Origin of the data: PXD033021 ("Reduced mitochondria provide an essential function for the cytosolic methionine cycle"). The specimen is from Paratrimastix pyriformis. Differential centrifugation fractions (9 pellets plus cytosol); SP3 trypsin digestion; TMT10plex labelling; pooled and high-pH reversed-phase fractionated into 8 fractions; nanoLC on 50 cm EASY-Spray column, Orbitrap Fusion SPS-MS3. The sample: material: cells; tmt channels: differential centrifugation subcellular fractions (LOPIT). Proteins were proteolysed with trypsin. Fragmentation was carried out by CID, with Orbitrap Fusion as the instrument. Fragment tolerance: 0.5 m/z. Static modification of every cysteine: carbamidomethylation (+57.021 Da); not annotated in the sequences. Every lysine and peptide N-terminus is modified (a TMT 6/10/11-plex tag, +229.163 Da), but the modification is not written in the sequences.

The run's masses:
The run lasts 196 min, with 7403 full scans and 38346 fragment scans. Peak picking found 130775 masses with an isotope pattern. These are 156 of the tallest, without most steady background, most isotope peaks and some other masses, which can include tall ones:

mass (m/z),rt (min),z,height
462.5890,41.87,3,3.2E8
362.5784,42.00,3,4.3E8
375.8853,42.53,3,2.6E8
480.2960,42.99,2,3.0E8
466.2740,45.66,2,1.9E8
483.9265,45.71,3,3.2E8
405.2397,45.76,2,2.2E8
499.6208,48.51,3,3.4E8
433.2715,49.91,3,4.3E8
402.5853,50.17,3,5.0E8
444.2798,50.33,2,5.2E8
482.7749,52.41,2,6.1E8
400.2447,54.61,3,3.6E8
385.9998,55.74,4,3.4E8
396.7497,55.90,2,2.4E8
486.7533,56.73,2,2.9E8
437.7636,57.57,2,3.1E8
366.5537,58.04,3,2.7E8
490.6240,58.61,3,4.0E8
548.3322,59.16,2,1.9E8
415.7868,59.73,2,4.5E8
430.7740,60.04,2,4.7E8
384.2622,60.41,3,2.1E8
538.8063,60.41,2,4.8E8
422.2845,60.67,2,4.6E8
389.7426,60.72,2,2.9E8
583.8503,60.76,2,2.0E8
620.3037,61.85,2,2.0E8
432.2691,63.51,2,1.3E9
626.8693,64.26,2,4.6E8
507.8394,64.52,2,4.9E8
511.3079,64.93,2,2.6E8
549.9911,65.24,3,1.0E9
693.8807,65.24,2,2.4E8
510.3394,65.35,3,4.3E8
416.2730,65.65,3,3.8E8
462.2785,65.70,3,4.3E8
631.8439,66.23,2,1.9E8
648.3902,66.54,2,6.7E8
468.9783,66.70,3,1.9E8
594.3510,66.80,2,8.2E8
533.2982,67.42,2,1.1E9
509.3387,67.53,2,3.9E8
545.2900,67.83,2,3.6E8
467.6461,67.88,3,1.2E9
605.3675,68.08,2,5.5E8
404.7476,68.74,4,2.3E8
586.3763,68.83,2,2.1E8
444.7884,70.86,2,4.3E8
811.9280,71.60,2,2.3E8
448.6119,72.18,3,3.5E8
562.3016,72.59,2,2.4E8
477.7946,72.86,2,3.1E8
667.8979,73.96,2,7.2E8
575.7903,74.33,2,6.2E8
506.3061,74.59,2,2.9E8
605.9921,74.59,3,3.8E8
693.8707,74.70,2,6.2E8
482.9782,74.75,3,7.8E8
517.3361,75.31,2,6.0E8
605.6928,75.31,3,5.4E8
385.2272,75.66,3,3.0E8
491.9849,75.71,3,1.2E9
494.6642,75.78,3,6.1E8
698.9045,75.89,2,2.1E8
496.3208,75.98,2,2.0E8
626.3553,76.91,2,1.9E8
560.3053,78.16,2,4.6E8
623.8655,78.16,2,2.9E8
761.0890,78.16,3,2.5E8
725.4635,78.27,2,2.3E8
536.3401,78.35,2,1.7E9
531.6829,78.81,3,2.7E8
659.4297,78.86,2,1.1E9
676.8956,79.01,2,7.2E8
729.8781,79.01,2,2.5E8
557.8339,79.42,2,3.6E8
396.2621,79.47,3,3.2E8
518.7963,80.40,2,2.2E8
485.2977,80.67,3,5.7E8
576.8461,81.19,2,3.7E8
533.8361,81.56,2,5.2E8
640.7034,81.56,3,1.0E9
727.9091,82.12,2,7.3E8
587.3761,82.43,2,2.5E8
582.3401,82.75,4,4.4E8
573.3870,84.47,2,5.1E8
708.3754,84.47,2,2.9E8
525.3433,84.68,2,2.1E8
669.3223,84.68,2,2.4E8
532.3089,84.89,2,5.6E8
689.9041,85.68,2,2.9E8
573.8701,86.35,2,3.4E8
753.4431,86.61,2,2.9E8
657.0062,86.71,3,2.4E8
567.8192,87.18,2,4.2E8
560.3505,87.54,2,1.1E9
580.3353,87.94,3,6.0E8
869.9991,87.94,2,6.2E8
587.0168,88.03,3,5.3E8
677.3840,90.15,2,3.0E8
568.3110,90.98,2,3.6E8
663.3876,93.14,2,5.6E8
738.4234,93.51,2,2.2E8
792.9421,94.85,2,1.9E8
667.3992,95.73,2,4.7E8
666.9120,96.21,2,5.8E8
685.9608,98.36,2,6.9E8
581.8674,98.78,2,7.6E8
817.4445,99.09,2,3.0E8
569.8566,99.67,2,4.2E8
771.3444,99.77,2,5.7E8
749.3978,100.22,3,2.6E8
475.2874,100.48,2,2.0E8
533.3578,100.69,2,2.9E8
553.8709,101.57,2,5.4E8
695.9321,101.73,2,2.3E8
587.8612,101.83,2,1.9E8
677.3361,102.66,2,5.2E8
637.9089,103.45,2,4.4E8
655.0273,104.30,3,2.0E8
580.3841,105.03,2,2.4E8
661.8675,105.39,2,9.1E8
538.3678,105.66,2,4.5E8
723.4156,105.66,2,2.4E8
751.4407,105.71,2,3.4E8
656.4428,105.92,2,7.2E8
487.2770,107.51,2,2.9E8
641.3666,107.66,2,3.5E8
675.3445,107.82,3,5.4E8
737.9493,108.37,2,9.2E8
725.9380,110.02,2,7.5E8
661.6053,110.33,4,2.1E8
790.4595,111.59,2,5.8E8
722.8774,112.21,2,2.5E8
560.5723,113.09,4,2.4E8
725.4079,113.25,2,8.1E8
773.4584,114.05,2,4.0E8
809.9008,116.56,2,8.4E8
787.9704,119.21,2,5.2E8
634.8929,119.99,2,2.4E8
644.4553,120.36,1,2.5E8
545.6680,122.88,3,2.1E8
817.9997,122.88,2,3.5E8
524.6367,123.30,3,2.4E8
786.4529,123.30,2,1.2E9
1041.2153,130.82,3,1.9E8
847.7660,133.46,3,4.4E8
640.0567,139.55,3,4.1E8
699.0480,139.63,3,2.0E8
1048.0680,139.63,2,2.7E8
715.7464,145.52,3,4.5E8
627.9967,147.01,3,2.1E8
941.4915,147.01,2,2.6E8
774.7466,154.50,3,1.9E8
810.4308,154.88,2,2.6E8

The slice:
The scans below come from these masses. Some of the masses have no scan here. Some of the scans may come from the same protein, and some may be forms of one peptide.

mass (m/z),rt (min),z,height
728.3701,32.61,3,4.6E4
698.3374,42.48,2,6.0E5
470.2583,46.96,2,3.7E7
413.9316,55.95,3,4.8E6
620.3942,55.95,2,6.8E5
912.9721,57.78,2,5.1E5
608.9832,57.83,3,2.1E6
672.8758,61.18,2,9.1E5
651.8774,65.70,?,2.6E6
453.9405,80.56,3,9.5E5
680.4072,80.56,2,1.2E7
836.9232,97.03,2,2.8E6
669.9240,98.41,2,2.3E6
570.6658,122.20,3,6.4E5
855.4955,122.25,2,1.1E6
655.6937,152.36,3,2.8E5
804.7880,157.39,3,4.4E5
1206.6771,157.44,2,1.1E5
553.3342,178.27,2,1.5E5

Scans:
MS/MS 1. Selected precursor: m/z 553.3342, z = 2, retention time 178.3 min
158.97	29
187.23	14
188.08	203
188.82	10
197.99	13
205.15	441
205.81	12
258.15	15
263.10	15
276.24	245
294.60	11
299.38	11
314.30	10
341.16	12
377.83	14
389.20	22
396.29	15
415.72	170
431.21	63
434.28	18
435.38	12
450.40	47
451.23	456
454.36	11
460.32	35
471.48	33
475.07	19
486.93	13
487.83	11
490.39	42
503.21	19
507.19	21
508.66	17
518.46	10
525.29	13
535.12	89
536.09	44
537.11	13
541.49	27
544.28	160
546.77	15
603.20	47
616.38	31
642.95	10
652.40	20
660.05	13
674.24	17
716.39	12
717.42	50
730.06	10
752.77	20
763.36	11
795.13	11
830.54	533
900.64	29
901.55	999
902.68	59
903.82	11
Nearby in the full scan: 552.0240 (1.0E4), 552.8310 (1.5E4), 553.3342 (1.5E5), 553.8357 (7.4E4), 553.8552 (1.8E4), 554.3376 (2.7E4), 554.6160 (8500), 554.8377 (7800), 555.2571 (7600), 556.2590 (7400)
Best match: LFIGGLAW (99%)
Protein: RNA-binding protein (PAPYR_3612, A0ABQ8UN51)
Marked peaks: imm(W) (158.97); y1-NH3 (188.08); y1 (205.15); y2 (276.24); y3 (389.20); b2 (490.39); parent-H2O++ (544.28); y6 (616.38); b5 (717.42); b6 (830.54); b7 (901.55); b7 isotope (902.68)

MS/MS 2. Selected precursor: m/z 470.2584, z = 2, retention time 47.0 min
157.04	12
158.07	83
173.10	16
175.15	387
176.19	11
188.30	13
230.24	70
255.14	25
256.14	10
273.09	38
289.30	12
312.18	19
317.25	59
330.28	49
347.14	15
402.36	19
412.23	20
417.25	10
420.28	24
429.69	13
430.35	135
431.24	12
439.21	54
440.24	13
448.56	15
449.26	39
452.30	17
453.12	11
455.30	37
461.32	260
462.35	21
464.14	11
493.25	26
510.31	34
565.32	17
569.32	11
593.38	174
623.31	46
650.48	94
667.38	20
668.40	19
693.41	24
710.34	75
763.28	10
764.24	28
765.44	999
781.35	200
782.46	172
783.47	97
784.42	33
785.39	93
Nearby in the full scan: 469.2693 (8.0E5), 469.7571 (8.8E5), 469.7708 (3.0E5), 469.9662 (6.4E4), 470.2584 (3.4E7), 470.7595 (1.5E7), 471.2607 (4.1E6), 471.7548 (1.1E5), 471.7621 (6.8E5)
Best match: unknown

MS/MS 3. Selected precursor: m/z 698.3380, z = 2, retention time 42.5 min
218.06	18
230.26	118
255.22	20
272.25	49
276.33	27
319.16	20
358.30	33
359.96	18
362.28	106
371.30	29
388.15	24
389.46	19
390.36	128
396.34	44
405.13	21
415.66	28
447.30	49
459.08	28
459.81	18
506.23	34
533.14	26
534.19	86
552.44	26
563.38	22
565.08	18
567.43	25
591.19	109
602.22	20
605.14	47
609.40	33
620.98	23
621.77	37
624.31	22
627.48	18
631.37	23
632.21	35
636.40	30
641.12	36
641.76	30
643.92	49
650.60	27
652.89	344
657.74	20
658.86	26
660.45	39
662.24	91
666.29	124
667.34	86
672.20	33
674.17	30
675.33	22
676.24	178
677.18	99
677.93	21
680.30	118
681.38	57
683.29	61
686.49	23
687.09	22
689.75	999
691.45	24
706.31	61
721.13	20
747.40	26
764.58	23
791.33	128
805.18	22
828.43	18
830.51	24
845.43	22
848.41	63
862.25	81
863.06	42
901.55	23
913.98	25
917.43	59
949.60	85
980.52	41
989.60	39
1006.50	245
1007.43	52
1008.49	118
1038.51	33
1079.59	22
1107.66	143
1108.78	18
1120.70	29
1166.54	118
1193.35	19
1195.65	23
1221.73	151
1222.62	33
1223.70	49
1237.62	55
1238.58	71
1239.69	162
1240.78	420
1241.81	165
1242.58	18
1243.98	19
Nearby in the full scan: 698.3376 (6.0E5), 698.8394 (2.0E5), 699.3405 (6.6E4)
Best match: CGSGVTGCVNR (99%)
Protein: Cysteine desulfurase (PAPYR_6160, A0ABQ8UIG4)
Marked peaks: y2-NH3 (272.25); a1 (362.28); y3-NH3 (371.30); y3 (388.15); b1 (390.36); b2 (447.30); a3 (506.23); b3 (534.19); a4 (563.38); b4 (591.19); parent-H2O++ (689.75); y6 (706.31); b6 (791.33); b7-H2O (830.51); y8-NH3 (845.43); b7 (848.41); y8 (862.25); y8 isotope (863.06); y9 (949.60); y10 (1006.50); y10 isotope (1007.43); b8 (1008.49); b9 (1107.66); b9 isotope (1108.78); b10 (1221.73); b10 isotope (1222.62)

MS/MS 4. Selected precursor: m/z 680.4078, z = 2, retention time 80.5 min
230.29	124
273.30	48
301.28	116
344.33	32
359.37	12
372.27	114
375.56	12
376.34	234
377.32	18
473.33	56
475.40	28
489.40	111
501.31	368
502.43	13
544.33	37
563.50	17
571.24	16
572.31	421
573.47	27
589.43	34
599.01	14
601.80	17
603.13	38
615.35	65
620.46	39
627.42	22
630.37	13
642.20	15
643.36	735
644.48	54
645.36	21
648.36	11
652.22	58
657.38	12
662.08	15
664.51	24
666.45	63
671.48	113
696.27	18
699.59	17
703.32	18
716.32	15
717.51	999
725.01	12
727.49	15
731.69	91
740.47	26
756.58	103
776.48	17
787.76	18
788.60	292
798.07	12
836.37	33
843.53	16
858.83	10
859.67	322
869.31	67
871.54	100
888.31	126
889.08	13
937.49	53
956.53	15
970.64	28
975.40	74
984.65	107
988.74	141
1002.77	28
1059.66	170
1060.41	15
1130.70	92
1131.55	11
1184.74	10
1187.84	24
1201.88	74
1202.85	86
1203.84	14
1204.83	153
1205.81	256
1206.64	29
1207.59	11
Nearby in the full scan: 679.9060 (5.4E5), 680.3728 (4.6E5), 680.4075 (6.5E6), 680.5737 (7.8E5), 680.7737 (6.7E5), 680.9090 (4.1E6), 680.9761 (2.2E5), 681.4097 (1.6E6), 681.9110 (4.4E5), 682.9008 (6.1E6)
Best match: AAEAAPMLK (99%)
Protein: Ribosomal biogenesis regulatory protein (PAPYR_5147, A0ABQ8UJU4)
Marked peaks: a1 (273.30); b1 (301.28); a2 (344.33); b2 (372.27); y1 (376.34); y1 isotope (377.32); a3 (473.33); y2 (489.40); b3 (501.31); b3 isotope (502.43); a4 (544.33); b4 (572.31); b4 isotope (573.47); a5 (615.35); y3 (620.46); b5 (643.36); b5 isotope (644.48); parent-H2O++ (671.48); y4 (717.51); b6 (740.47); y5 (788.60); y6 (859.67); b7 (871.54); y7-H2O (970.64); b8 (984.65); y7 (988.74); y8 (1059.66)

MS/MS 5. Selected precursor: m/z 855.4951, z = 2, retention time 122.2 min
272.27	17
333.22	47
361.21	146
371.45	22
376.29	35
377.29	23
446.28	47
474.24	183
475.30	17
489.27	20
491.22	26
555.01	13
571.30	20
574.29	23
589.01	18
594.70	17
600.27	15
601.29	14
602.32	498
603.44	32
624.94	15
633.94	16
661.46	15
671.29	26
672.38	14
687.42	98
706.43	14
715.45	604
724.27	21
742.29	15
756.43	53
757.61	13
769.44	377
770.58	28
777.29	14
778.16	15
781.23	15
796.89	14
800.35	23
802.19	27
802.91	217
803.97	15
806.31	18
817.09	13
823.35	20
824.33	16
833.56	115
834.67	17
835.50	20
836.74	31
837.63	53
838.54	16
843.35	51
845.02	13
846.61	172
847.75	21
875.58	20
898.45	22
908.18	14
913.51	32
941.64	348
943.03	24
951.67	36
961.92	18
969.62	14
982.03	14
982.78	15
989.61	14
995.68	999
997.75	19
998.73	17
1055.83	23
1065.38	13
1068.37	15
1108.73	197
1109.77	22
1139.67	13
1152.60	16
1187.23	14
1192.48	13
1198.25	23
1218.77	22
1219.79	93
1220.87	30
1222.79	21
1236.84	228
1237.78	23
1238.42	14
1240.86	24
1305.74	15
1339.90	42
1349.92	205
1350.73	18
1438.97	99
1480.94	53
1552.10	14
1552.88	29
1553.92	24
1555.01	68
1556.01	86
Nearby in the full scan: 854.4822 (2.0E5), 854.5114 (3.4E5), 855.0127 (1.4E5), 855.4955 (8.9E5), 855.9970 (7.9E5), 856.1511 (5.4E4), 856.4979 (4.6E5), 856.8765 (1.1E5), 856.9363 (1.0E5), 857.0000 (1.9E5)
Best match: MIQLPEPTTVVPR (99%)
Protein: Ribosomal biogenesis regulatory protein (PAPYR_5147, A0ABQ8UJU4)
Marked peaks: a1 (333.22); b1 (361.21); y3 (371.45); a2 (446.28); b2 (474.24); b2 isotope (475.30); b3 (602.32); b3 isotope (603.44); a4 (687.42); b4 (715.45); y7 (769.44); y7 isotope (770.58); parent-H2O++ (846.61); y8 (898.45); b6 (941.64); y9 (995.68); y10 (1108.73); y10 isotope (1109.77); y11-H2O (1218.77); y11-NH3 (1219.79); y11-NH3 isotope (1220.87); b9-H2O (1222.79); y11 (1236.84); y11 isotope (1237.78); b9 (1240.86); b10 (1339.90); y12 (1349.92); y12 isotope (1350.73); b11 (1438.97)

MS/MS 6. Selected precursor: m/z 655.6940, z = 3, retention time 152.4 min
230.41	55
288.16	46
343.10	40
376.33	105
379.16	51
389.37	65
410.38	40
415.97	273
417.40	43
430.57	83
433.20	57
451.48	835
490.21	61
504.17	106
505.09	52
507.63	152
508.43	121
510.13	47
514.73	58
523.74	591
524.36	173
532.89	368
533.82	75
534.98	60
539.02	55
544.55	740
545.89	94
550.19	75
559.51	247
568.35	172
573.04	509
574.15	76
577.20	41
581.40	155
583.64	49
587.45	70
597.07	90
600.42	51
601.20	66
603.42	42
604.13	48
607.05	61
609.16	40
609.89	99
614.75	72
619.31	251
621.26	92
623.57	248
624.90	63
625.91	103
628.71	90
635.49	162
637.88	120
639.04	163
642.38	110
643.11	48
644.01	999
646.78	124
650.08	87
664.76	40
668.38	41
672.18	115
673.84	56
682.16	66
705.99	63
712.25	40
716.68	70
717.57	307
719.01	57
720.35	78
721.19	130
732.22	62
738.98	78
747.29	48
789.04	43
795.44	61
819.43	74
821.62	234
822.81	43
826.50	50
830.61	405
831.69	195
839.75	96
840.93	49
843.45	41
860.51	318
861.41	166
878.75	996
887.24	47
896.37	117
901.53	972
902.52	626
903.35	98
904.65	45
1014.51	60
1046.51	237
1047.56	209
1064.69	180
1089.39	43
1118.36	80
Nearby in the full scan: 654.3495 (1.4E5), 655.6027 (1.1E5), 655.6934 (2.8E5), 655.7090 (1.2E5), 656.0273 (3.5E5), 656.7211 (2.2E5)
Relative to scan 1, the neutral mass is about 859.41 Da heavier. The peaks in common include that scan's b5, b6 and b7. Shifted by that mass: that scan's y1 to 1064.69 (y9 here).
Best match: LFIGGLAWGTTDDTLR (99%)
Protein: RNA-binding protein (PAPYR_3612, A0ABQ8UN51)
Marked peaks: y2 (288.16); y3 (389.37); b7++ (451.48); y4 (504.17); y9++ (532.89); b8++ (544.55); y10-H2O++ (559.51); y10++ (568.35); b9++ (573.04); b3 (603.42); y5 (619.31); b10++ (623.57); y11++ (624.90); parent-H2O+++ (650.08); y13++ (682.16); b5 (717.57); y6 (720.35); y7 (821.62); y7 isotope (822.81); b6 (830.61); b6 isotope (831.69); b14++ (839.75); y8 (878.75); b15++ (896.37); b7 (901.53); b7 isotope (902.52); y9 (1064.69)

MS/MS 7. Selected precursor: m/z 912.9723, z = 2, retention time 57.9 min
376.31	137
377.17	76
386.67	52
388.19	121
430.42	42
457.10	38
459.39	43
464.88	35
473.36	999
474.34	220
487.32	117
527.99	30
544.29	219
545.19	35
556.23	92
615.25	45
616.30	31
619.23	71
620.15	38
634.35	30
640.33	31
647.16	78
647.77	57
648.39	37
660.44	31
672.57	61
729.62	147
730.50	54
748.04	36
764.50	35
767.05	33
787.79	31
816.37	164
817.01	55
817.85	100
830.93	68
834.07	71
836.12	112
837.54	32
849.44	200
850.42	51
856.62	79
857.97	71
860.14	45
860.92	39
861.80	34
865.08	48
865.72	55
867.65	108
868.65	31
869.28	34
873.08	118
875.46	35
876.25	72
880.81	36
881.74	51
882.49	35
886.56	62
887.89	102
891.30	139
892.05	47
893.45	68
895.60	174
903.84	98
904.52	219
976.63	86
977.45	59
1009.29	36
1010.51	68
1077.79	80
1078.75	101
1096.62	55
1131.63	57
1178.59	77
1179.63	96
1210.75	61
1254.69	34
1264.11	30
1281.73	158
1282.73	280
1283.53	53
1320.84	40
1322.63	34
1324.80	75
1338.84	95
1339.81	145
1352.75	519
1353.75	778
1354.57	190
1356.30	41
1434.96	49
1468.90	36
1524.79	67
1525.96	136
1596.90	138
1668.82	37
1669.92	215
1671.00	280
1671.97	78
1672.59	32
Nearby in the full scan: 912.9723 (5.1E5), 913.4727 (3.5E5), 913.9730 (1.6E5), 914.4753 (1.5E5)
Best match: ASVCTTCSGGAAPK (99%)
Protein: Cysteine desulfurase (PAPYR_6160, A0ABQ8UIG4)
Marked peaks: y1 (376.31); b2 (388.19); a3 (459.39); y2 (473.36); y2 isotope (474.34); b3 (487.32); y3 (544.29); y3 isotope (545.19); y5 (672.57); y6 (729.62); y7 (816.37); b6 (849.44); b6 isotope (850.42); parent-H2O++ (903.84); y8 (976.63); y8 isotope (977.45); y9 (1077.79); b8 (1096.62); y10 (1178.59); b10 (1210.75); b11 (1281.73); y11 (1338.84); b12 (1352.75); y13 (1524.79)

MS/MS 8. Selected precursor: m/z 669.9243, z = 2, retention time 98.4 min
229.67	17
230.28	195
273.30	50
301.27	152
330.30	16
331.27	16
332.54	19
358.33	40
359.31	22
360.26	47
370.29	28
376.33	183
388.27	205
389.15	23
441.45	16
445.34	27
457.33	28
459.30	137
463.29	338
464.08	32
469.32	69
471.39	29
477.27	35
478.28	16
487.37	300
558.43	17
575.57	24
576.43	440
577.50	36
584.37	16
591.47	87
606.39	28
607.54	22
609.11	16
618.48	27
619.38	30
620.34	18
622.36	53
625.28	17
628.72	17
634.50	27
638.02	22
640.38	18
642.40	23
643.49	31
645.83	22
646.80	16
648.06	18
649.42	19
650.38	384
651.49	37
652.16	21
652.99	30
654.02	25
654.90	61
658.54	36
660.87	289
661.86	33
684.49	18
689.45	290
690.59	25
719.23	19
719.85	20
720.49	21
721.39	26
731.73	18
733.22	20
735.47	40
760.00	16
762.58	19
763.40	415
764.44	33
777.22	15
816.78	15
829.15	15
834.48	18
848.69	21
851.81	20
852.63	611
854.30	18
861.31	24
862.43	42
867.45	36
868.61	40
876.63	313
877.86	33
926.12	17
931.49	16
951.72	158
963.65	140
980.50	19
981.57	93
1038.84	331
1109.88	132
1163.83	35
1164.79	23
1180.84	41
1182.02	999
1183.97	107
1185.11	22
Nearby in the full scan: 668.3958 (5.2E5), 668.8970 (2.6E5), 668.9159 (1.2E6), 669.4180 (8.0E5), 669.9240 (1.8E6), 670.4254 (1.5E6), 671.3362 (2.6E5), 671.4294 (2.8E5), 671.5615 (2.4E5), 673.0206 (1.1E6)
Best match: GTVLYVTK (60%); else GTVYLVTK (40%)
Two adjacent residues could be the other way round.
Protein: Cysteine desulfurase (PAPYR_6160, A0ABQ8UIG4), if the peptide is right
Marked peaks (first sequence): y1-H2O (358.33); a2 (360.26); y1 (376.33); b2 (388.27); b2 isotope (389.15); a3 or y2-H2O (459.30); b3-H2O (469.32); y2 (477.27); b3 (487.37); y3 (576.43); y3 isotope (577.50); parent-H2O++ (660.87); a5 (735.47); b5 (763.40); b5 isotope (764.44); y5 (852.63); y6 (951.72); b7 (963.65)

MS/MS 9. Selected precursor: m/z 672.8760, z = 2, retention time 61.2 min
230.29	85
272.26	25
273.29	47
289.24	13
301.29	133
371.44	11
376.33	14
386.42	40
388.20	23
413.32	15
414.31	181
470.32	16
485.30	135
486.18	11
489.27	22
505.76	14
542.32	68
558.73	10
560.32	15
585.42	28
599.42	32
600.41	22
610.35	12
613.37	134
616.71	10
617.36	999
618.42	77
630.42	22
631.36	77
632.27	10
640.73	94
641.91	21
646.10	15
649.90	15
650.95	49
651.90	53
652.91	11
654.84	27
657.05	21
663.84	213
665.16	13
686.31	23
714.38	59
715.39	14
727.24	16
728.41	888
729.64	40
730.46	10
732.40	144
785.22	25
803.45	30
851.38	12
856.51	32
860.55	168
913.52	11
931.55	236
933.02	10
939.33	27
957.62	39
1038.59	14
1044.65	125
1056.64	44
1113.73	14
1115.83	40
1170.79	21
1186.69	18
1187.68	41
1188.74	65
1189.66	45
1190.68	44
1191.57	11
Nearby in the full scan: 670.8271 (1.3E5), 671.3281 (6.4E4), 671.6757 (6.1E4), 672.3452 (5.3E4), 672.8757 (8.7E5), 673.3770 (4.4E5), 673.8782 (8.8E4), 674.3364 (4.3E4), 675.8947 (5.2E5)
Best match: AALQATQAEGR (75%)
Protein: DNA repair protein XRCC1 (PAPYR_3066, A0ABQ8UNQ3), if the peptide is right
Marked peaks: a1 (273.29); b1 (301.29); y4-H2O (414.31); b3 (485.30); b3 isotope (486.18); y5-H2O (542.32); a4 (585.42); b4 (613.37); parent-H2O++ (663.84); y7-H2O (714.38); y7 (732.40); y8 (860.55); y10 (1044.65); b10 (1170.79)

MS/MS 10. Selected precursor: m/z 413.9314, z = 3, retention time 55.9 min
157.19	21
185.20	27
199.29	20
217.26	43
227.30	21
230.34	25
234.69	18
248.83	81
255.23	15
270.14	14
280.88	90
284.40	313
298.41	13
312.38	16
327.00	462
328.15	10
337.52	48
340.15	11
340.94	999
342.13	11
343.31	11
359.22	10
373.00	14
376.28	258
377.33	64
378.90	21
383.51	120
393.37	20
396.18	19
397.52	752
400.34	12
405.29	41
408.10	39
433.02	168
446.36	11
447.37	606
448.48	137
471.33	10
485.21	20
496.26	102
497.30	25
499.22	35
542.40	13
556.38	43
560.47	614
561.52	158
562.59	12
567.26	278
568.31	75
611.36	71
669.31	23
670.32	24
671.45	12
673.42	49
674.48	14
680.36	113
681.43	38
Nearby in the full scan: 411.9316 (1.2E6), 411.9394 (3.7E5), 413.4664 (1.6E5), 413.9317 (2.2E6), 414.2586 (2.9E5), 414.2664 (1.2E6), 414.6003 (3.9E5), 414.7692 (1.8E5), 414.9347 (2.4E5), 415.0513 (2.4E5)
Best match: EHALLAK (99%)
Protein: Eukaryotic peptide chain release factor GTP-binding subunit ERF3A (PAPYR_1343, A0ABQ8USP8)
Marked peaks: b2++ (248.83); y3++ (280.88); b3++ (284.40); b4++ (340.94); y1 (376.28); y1 isotope (377.33); b5++ (397.52); b6++ (433.02); y2 (447.37); y2 isotope (448.48); b2 (496.26); b2 isotope (497.30); y3 (560.47); y3 isotope (561.52); b3 (567.26); b3 isotope (568.31); y4 (673.42); y4 isotope (674.48); b4 (680.36); b4 isotope (681.43)

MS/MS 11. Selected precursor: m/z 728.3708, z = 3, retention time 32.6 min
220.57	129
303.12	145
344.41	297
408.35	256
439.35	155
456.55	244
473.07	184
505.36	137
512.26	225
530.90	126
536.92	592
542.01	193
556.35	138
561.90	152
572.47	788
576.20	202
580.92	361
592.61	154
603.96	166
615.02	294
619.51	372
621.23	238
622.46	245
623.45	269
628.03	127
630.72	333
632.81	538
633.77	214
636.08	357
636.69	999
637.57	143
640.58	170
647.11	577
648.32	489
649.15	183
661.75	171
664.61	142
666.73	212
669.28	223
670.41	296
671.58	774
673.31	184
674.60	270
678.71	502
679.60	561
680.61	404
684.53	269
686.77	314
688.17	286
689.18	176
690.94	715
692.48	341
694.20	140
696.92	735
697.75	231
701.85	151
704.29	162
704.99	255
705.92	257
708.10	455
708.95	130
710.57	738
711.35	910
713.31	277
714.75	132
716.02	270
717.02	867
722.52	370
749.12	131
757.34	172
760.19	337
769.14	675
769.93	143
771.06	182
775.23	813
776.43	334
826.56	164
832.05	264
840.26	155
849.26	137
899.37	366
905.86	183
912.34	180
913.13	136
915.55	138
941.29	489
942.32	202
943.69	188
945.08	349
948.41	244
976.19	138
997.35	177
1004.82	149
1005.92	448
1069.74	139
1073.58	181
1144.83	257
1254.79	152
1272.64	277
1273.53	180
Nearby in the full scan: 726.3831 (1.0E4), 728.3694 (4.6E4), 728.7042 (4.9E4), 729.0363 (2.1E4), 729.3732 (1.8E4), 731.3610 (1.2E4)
Best match: RATQEQEAQHQAAMAQR (99%)
Protein: Kinesin-like protein (PAPYR_5627, A0ABQ8UHD6)
Marked peaks: y2 (303.12); b5++ or y11-H2O+++ (408.35); b2-H2O (439.35); y4 (505.36); b7++ or b12+++ (536.92); y10++ (556.35); b8++ (572.47); y5 (576.20); b9++ (636.69); y6 (647.11); b10++ (704.99); parent-H2O+++ (722.52); y7-H2O (757.34); b11++ (769.14); y7 (775.23); b13++ (840.26); y16++ (899.37); y8 (912.34); b15++ (941.29); b6 (943.69)

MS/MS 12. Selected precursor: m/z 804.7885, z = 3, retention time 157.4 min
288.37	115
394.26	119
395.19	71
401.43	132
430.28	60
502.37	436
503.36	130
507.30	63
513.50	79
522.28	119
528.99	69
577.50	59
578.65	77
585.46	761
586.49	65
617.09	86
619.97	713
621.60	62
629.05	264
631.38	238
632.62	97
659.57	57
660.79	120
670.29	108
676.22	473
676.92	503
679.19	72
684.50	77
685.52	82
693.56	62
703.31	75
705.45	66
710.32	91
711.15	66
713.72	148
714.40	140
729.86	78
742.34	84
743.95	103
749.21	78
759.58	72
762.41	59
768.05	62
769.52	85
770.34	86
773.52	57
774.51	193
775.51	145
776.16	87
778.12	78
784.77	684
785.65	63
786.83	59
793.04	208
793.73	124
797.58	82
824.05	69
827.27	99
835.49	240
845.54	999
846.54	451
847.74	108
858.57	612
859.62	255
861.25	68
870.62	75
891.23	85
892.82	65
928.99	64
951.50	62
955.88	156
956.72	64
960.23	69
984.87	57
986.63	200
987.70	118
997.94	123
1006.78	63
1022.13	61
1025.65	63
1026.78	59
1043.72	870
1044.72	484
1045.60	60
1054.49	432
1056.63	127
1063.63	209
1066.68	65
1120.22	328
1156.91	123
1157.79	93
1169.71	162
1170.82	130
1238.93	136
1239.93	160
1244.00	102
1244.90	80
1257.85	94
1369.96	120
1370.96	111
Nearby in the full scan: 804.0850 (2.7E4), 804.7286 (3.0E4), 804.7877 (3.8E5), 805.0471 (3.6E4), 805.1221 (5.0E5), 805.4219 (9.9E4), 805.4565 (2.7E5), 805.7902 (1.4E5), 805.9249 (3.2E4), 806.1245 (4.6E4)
Best match: LSWSAAPNLSIGQGGLETLLR (99%)
Protein: Uncharacterized protein (PAPYR_2136, A0ABQ8UQW6)
Marked peaks: y2 (288.37); y3 or y7++ (401.43); b2 (430.28); y4 (502.37); y4 isotope (503.36); y10++ (522.28); b9++ (585.46); b10-H2O++ (619.97); b10++ (629.05); y5 (631.38); y13++ (679.19); b11++ or b4-H2O (685.52); b4 (703.31); b5 (774.51); b13++ (778.12); y15++ (784.77); b14-H2O++ (797.58); b6 (845.54); b6 isotope (846.54); y8 (858.57); y8 isotope (859.62); y9 (986.63); y9 isotope (987.70); b18++ (1006.78); y10-H2O (1025.65); y10 (1043.72); y10 isotope (1044.72); b8 (1056.63); b9 (1169.71); b9 isotope (1170.82); b11 (1369.96); b11 isotope (1370.96)

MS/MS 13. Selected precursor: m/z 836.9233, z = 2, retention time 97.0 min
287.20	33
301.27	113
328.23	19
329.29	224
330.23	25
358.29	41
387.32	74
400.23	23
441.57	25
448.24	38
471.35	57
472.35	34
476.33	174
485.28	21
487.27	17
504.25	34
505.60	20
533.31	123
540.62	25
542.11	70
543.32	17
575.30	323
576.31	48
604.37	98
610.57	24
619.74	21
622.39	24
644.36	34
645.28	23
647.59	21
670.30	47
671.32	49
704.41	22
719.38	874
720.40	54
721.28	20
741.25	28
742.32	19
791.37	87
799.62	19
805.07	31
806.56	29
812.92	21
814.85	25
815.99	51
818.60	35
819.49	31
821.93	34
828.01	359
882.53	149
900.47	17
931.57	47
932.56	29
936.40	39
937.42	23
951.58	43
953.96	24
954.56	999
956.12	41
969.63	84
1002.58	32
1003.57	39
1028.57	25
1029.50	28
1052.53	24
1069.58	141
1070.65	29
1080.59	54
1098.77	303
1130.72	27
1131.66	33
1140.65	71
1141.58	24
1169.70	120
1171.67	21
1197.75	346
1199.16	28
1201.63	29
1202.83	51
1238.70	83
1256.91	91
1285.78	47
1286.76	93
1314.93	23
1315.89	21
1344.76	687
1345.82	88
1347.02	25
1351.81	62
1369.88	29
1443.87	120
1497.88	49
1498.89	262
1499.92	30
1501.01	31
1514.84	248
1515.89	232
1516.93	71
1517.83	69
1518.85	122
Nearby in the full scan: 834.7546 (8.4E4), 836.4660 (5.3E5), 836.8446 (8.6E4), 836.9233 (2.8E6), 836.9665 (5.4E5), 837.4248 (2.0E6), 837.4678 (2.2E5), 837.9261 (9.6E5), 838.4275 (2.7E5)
Best match: VFGADYSEASIER (99%)
Protein: Class I SAM-dependent methyltransferase (PAPYR_9097, A0ABQ8UBT9)
Marked peaks: y2-NH3 (287.20); a1 (301.27); b1 (329.29); y3-NH3 (400.23); b2 (476.33); y4-NH3 (487.27); y4 (504.25); b3 (533.31); y5 (575.30); y5 isotope (576.31); b4 (604.37); y6 (704.41); b5 (719.38); b5 isotope (720.40); y7 (791.37); parent-H2O++ (828.01); b6 (882.53); b7-H2O (951.58); y8 (954.56); b7 (969.63); y9-NH3 (1052.53); y9 (1069.58); b8-H2O (1080.59); b8 (1098.77); y10 (1140.65); y10 isotope (1141.58); b9 (1169.70); y11 (1197.75); b10-H2O (1238.70); b10 (1256.91); y12 (1344.76); y12 isotope (1345.82); b11-H2O (1351.81); b11 (1369.88); b12 (1498.89); b12 isotope (1499.92)

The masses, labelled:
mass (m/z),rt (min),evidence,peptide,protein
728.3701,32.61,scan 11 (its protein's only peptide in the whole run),RATQEQEAQHQAAMAQR,Kinesin-like protein (A0ABQ8UHD6) (rests on one peptide)
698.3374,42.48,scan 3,CGSGVTGCVNR,Cysteine desulfurase (A0ABQ8UIG4)
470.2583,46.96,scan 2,no label,-
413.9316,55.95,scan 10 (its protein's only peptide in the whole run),EHALLAK,Eukaryotic peptide chain release factor GTP-binding subunit ERF3A (A0ABQ8USP8) (rests on one peptide)
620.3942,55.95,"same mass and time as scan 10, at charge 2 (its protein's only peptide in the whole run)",EHALLAK,Eukaryotic peptide chain release factor GTP-binding subunit ERF3A (A0ABQ8USP8) (rests on one peptide)
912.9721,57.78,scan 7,ASVCTTCSGGAAPK,Cysteine desulfurase (A0ABQ8UIG4)
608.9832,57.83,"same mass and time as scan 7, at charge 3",ASVCTTCSGGAAPK,Cysteine desulfurase (A0ABQ8UIG4)
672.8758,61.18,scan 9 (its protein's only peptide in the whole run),AALQATQAEGR (uncertain),"DNA repair protein XRCC1 (A0ABQ8UNQ3), if the peptide is right (rests on one peptide)"
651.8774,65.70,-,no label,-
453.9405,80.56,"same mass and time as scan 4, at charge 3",AAEAAPMLK,Ribosomal biogenesis regulatory protein (A0ABQ8UJU4)
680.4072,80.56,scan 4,AAEAAPMLK,Ribosomal biogenesis regulatory protein (A0ABQ8UJU4)
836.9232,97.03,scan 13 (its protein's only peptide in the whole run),VFGADYSEASIER,Class I SAM-dependent methyltransferase (A0ABQ8UBT9) (rests on one peptide)
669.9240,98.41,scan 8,GTVLYVTK (uncertain),"Cysteine desulfurase (A0ABQ8UIG4), if the peptide is right"
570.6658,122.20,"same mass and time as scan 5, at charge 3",MIQLPEPTTVVPR,Ribosomal biogenesis regulatory protein (A0ABQ8UJU4)
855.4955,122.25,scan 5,MIQLPEPTTVVPR,Ribosomal biogenesis regulatory protein (A0ABQ8UJU4)
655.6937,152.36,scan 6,LFIGGLAWGTTDDTLR,RNA-binding protein (A0ABQ8UN51)
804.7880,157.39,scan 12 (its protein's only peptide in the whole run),LSWSAAPNLSIGQGGLETLLR,Uncharacterized protein (A0ABQ8UQW6) (rests on one peptide)
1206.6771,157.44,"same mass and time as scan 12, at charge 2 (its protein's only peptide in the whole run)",LSWSAAPNLSIGQGGLETLLR,Uncharacterized protein (A0ABQ8UQW6) (rests on one peptide)
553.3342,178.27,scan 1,LFIGGLAW,RNA-binding protein (A0ABQ8UN51)

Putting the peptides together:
- Scans 1 and 6: 2 peptides of RNA-binding protein (PAPYR_3612, A0ABQ8UN51). These scans cover residues 293-308 of its 567 residues.
- Scans 3 and 7: 2 peptides of Cysteine desulfurase (PAPYR_6160, A0ABQ8UIG4). These scans cover residues 120-130 and 288-301 of its 590 residues. Scan 8 may belong here too.
- Scans 4 and 5: 2 peptides of Ribosomal biogenesis regulatory protein (PAPYR_5147, A0ABQ8UJU4). These scans cover residues 59-71 and 310-318 of its 593 residues.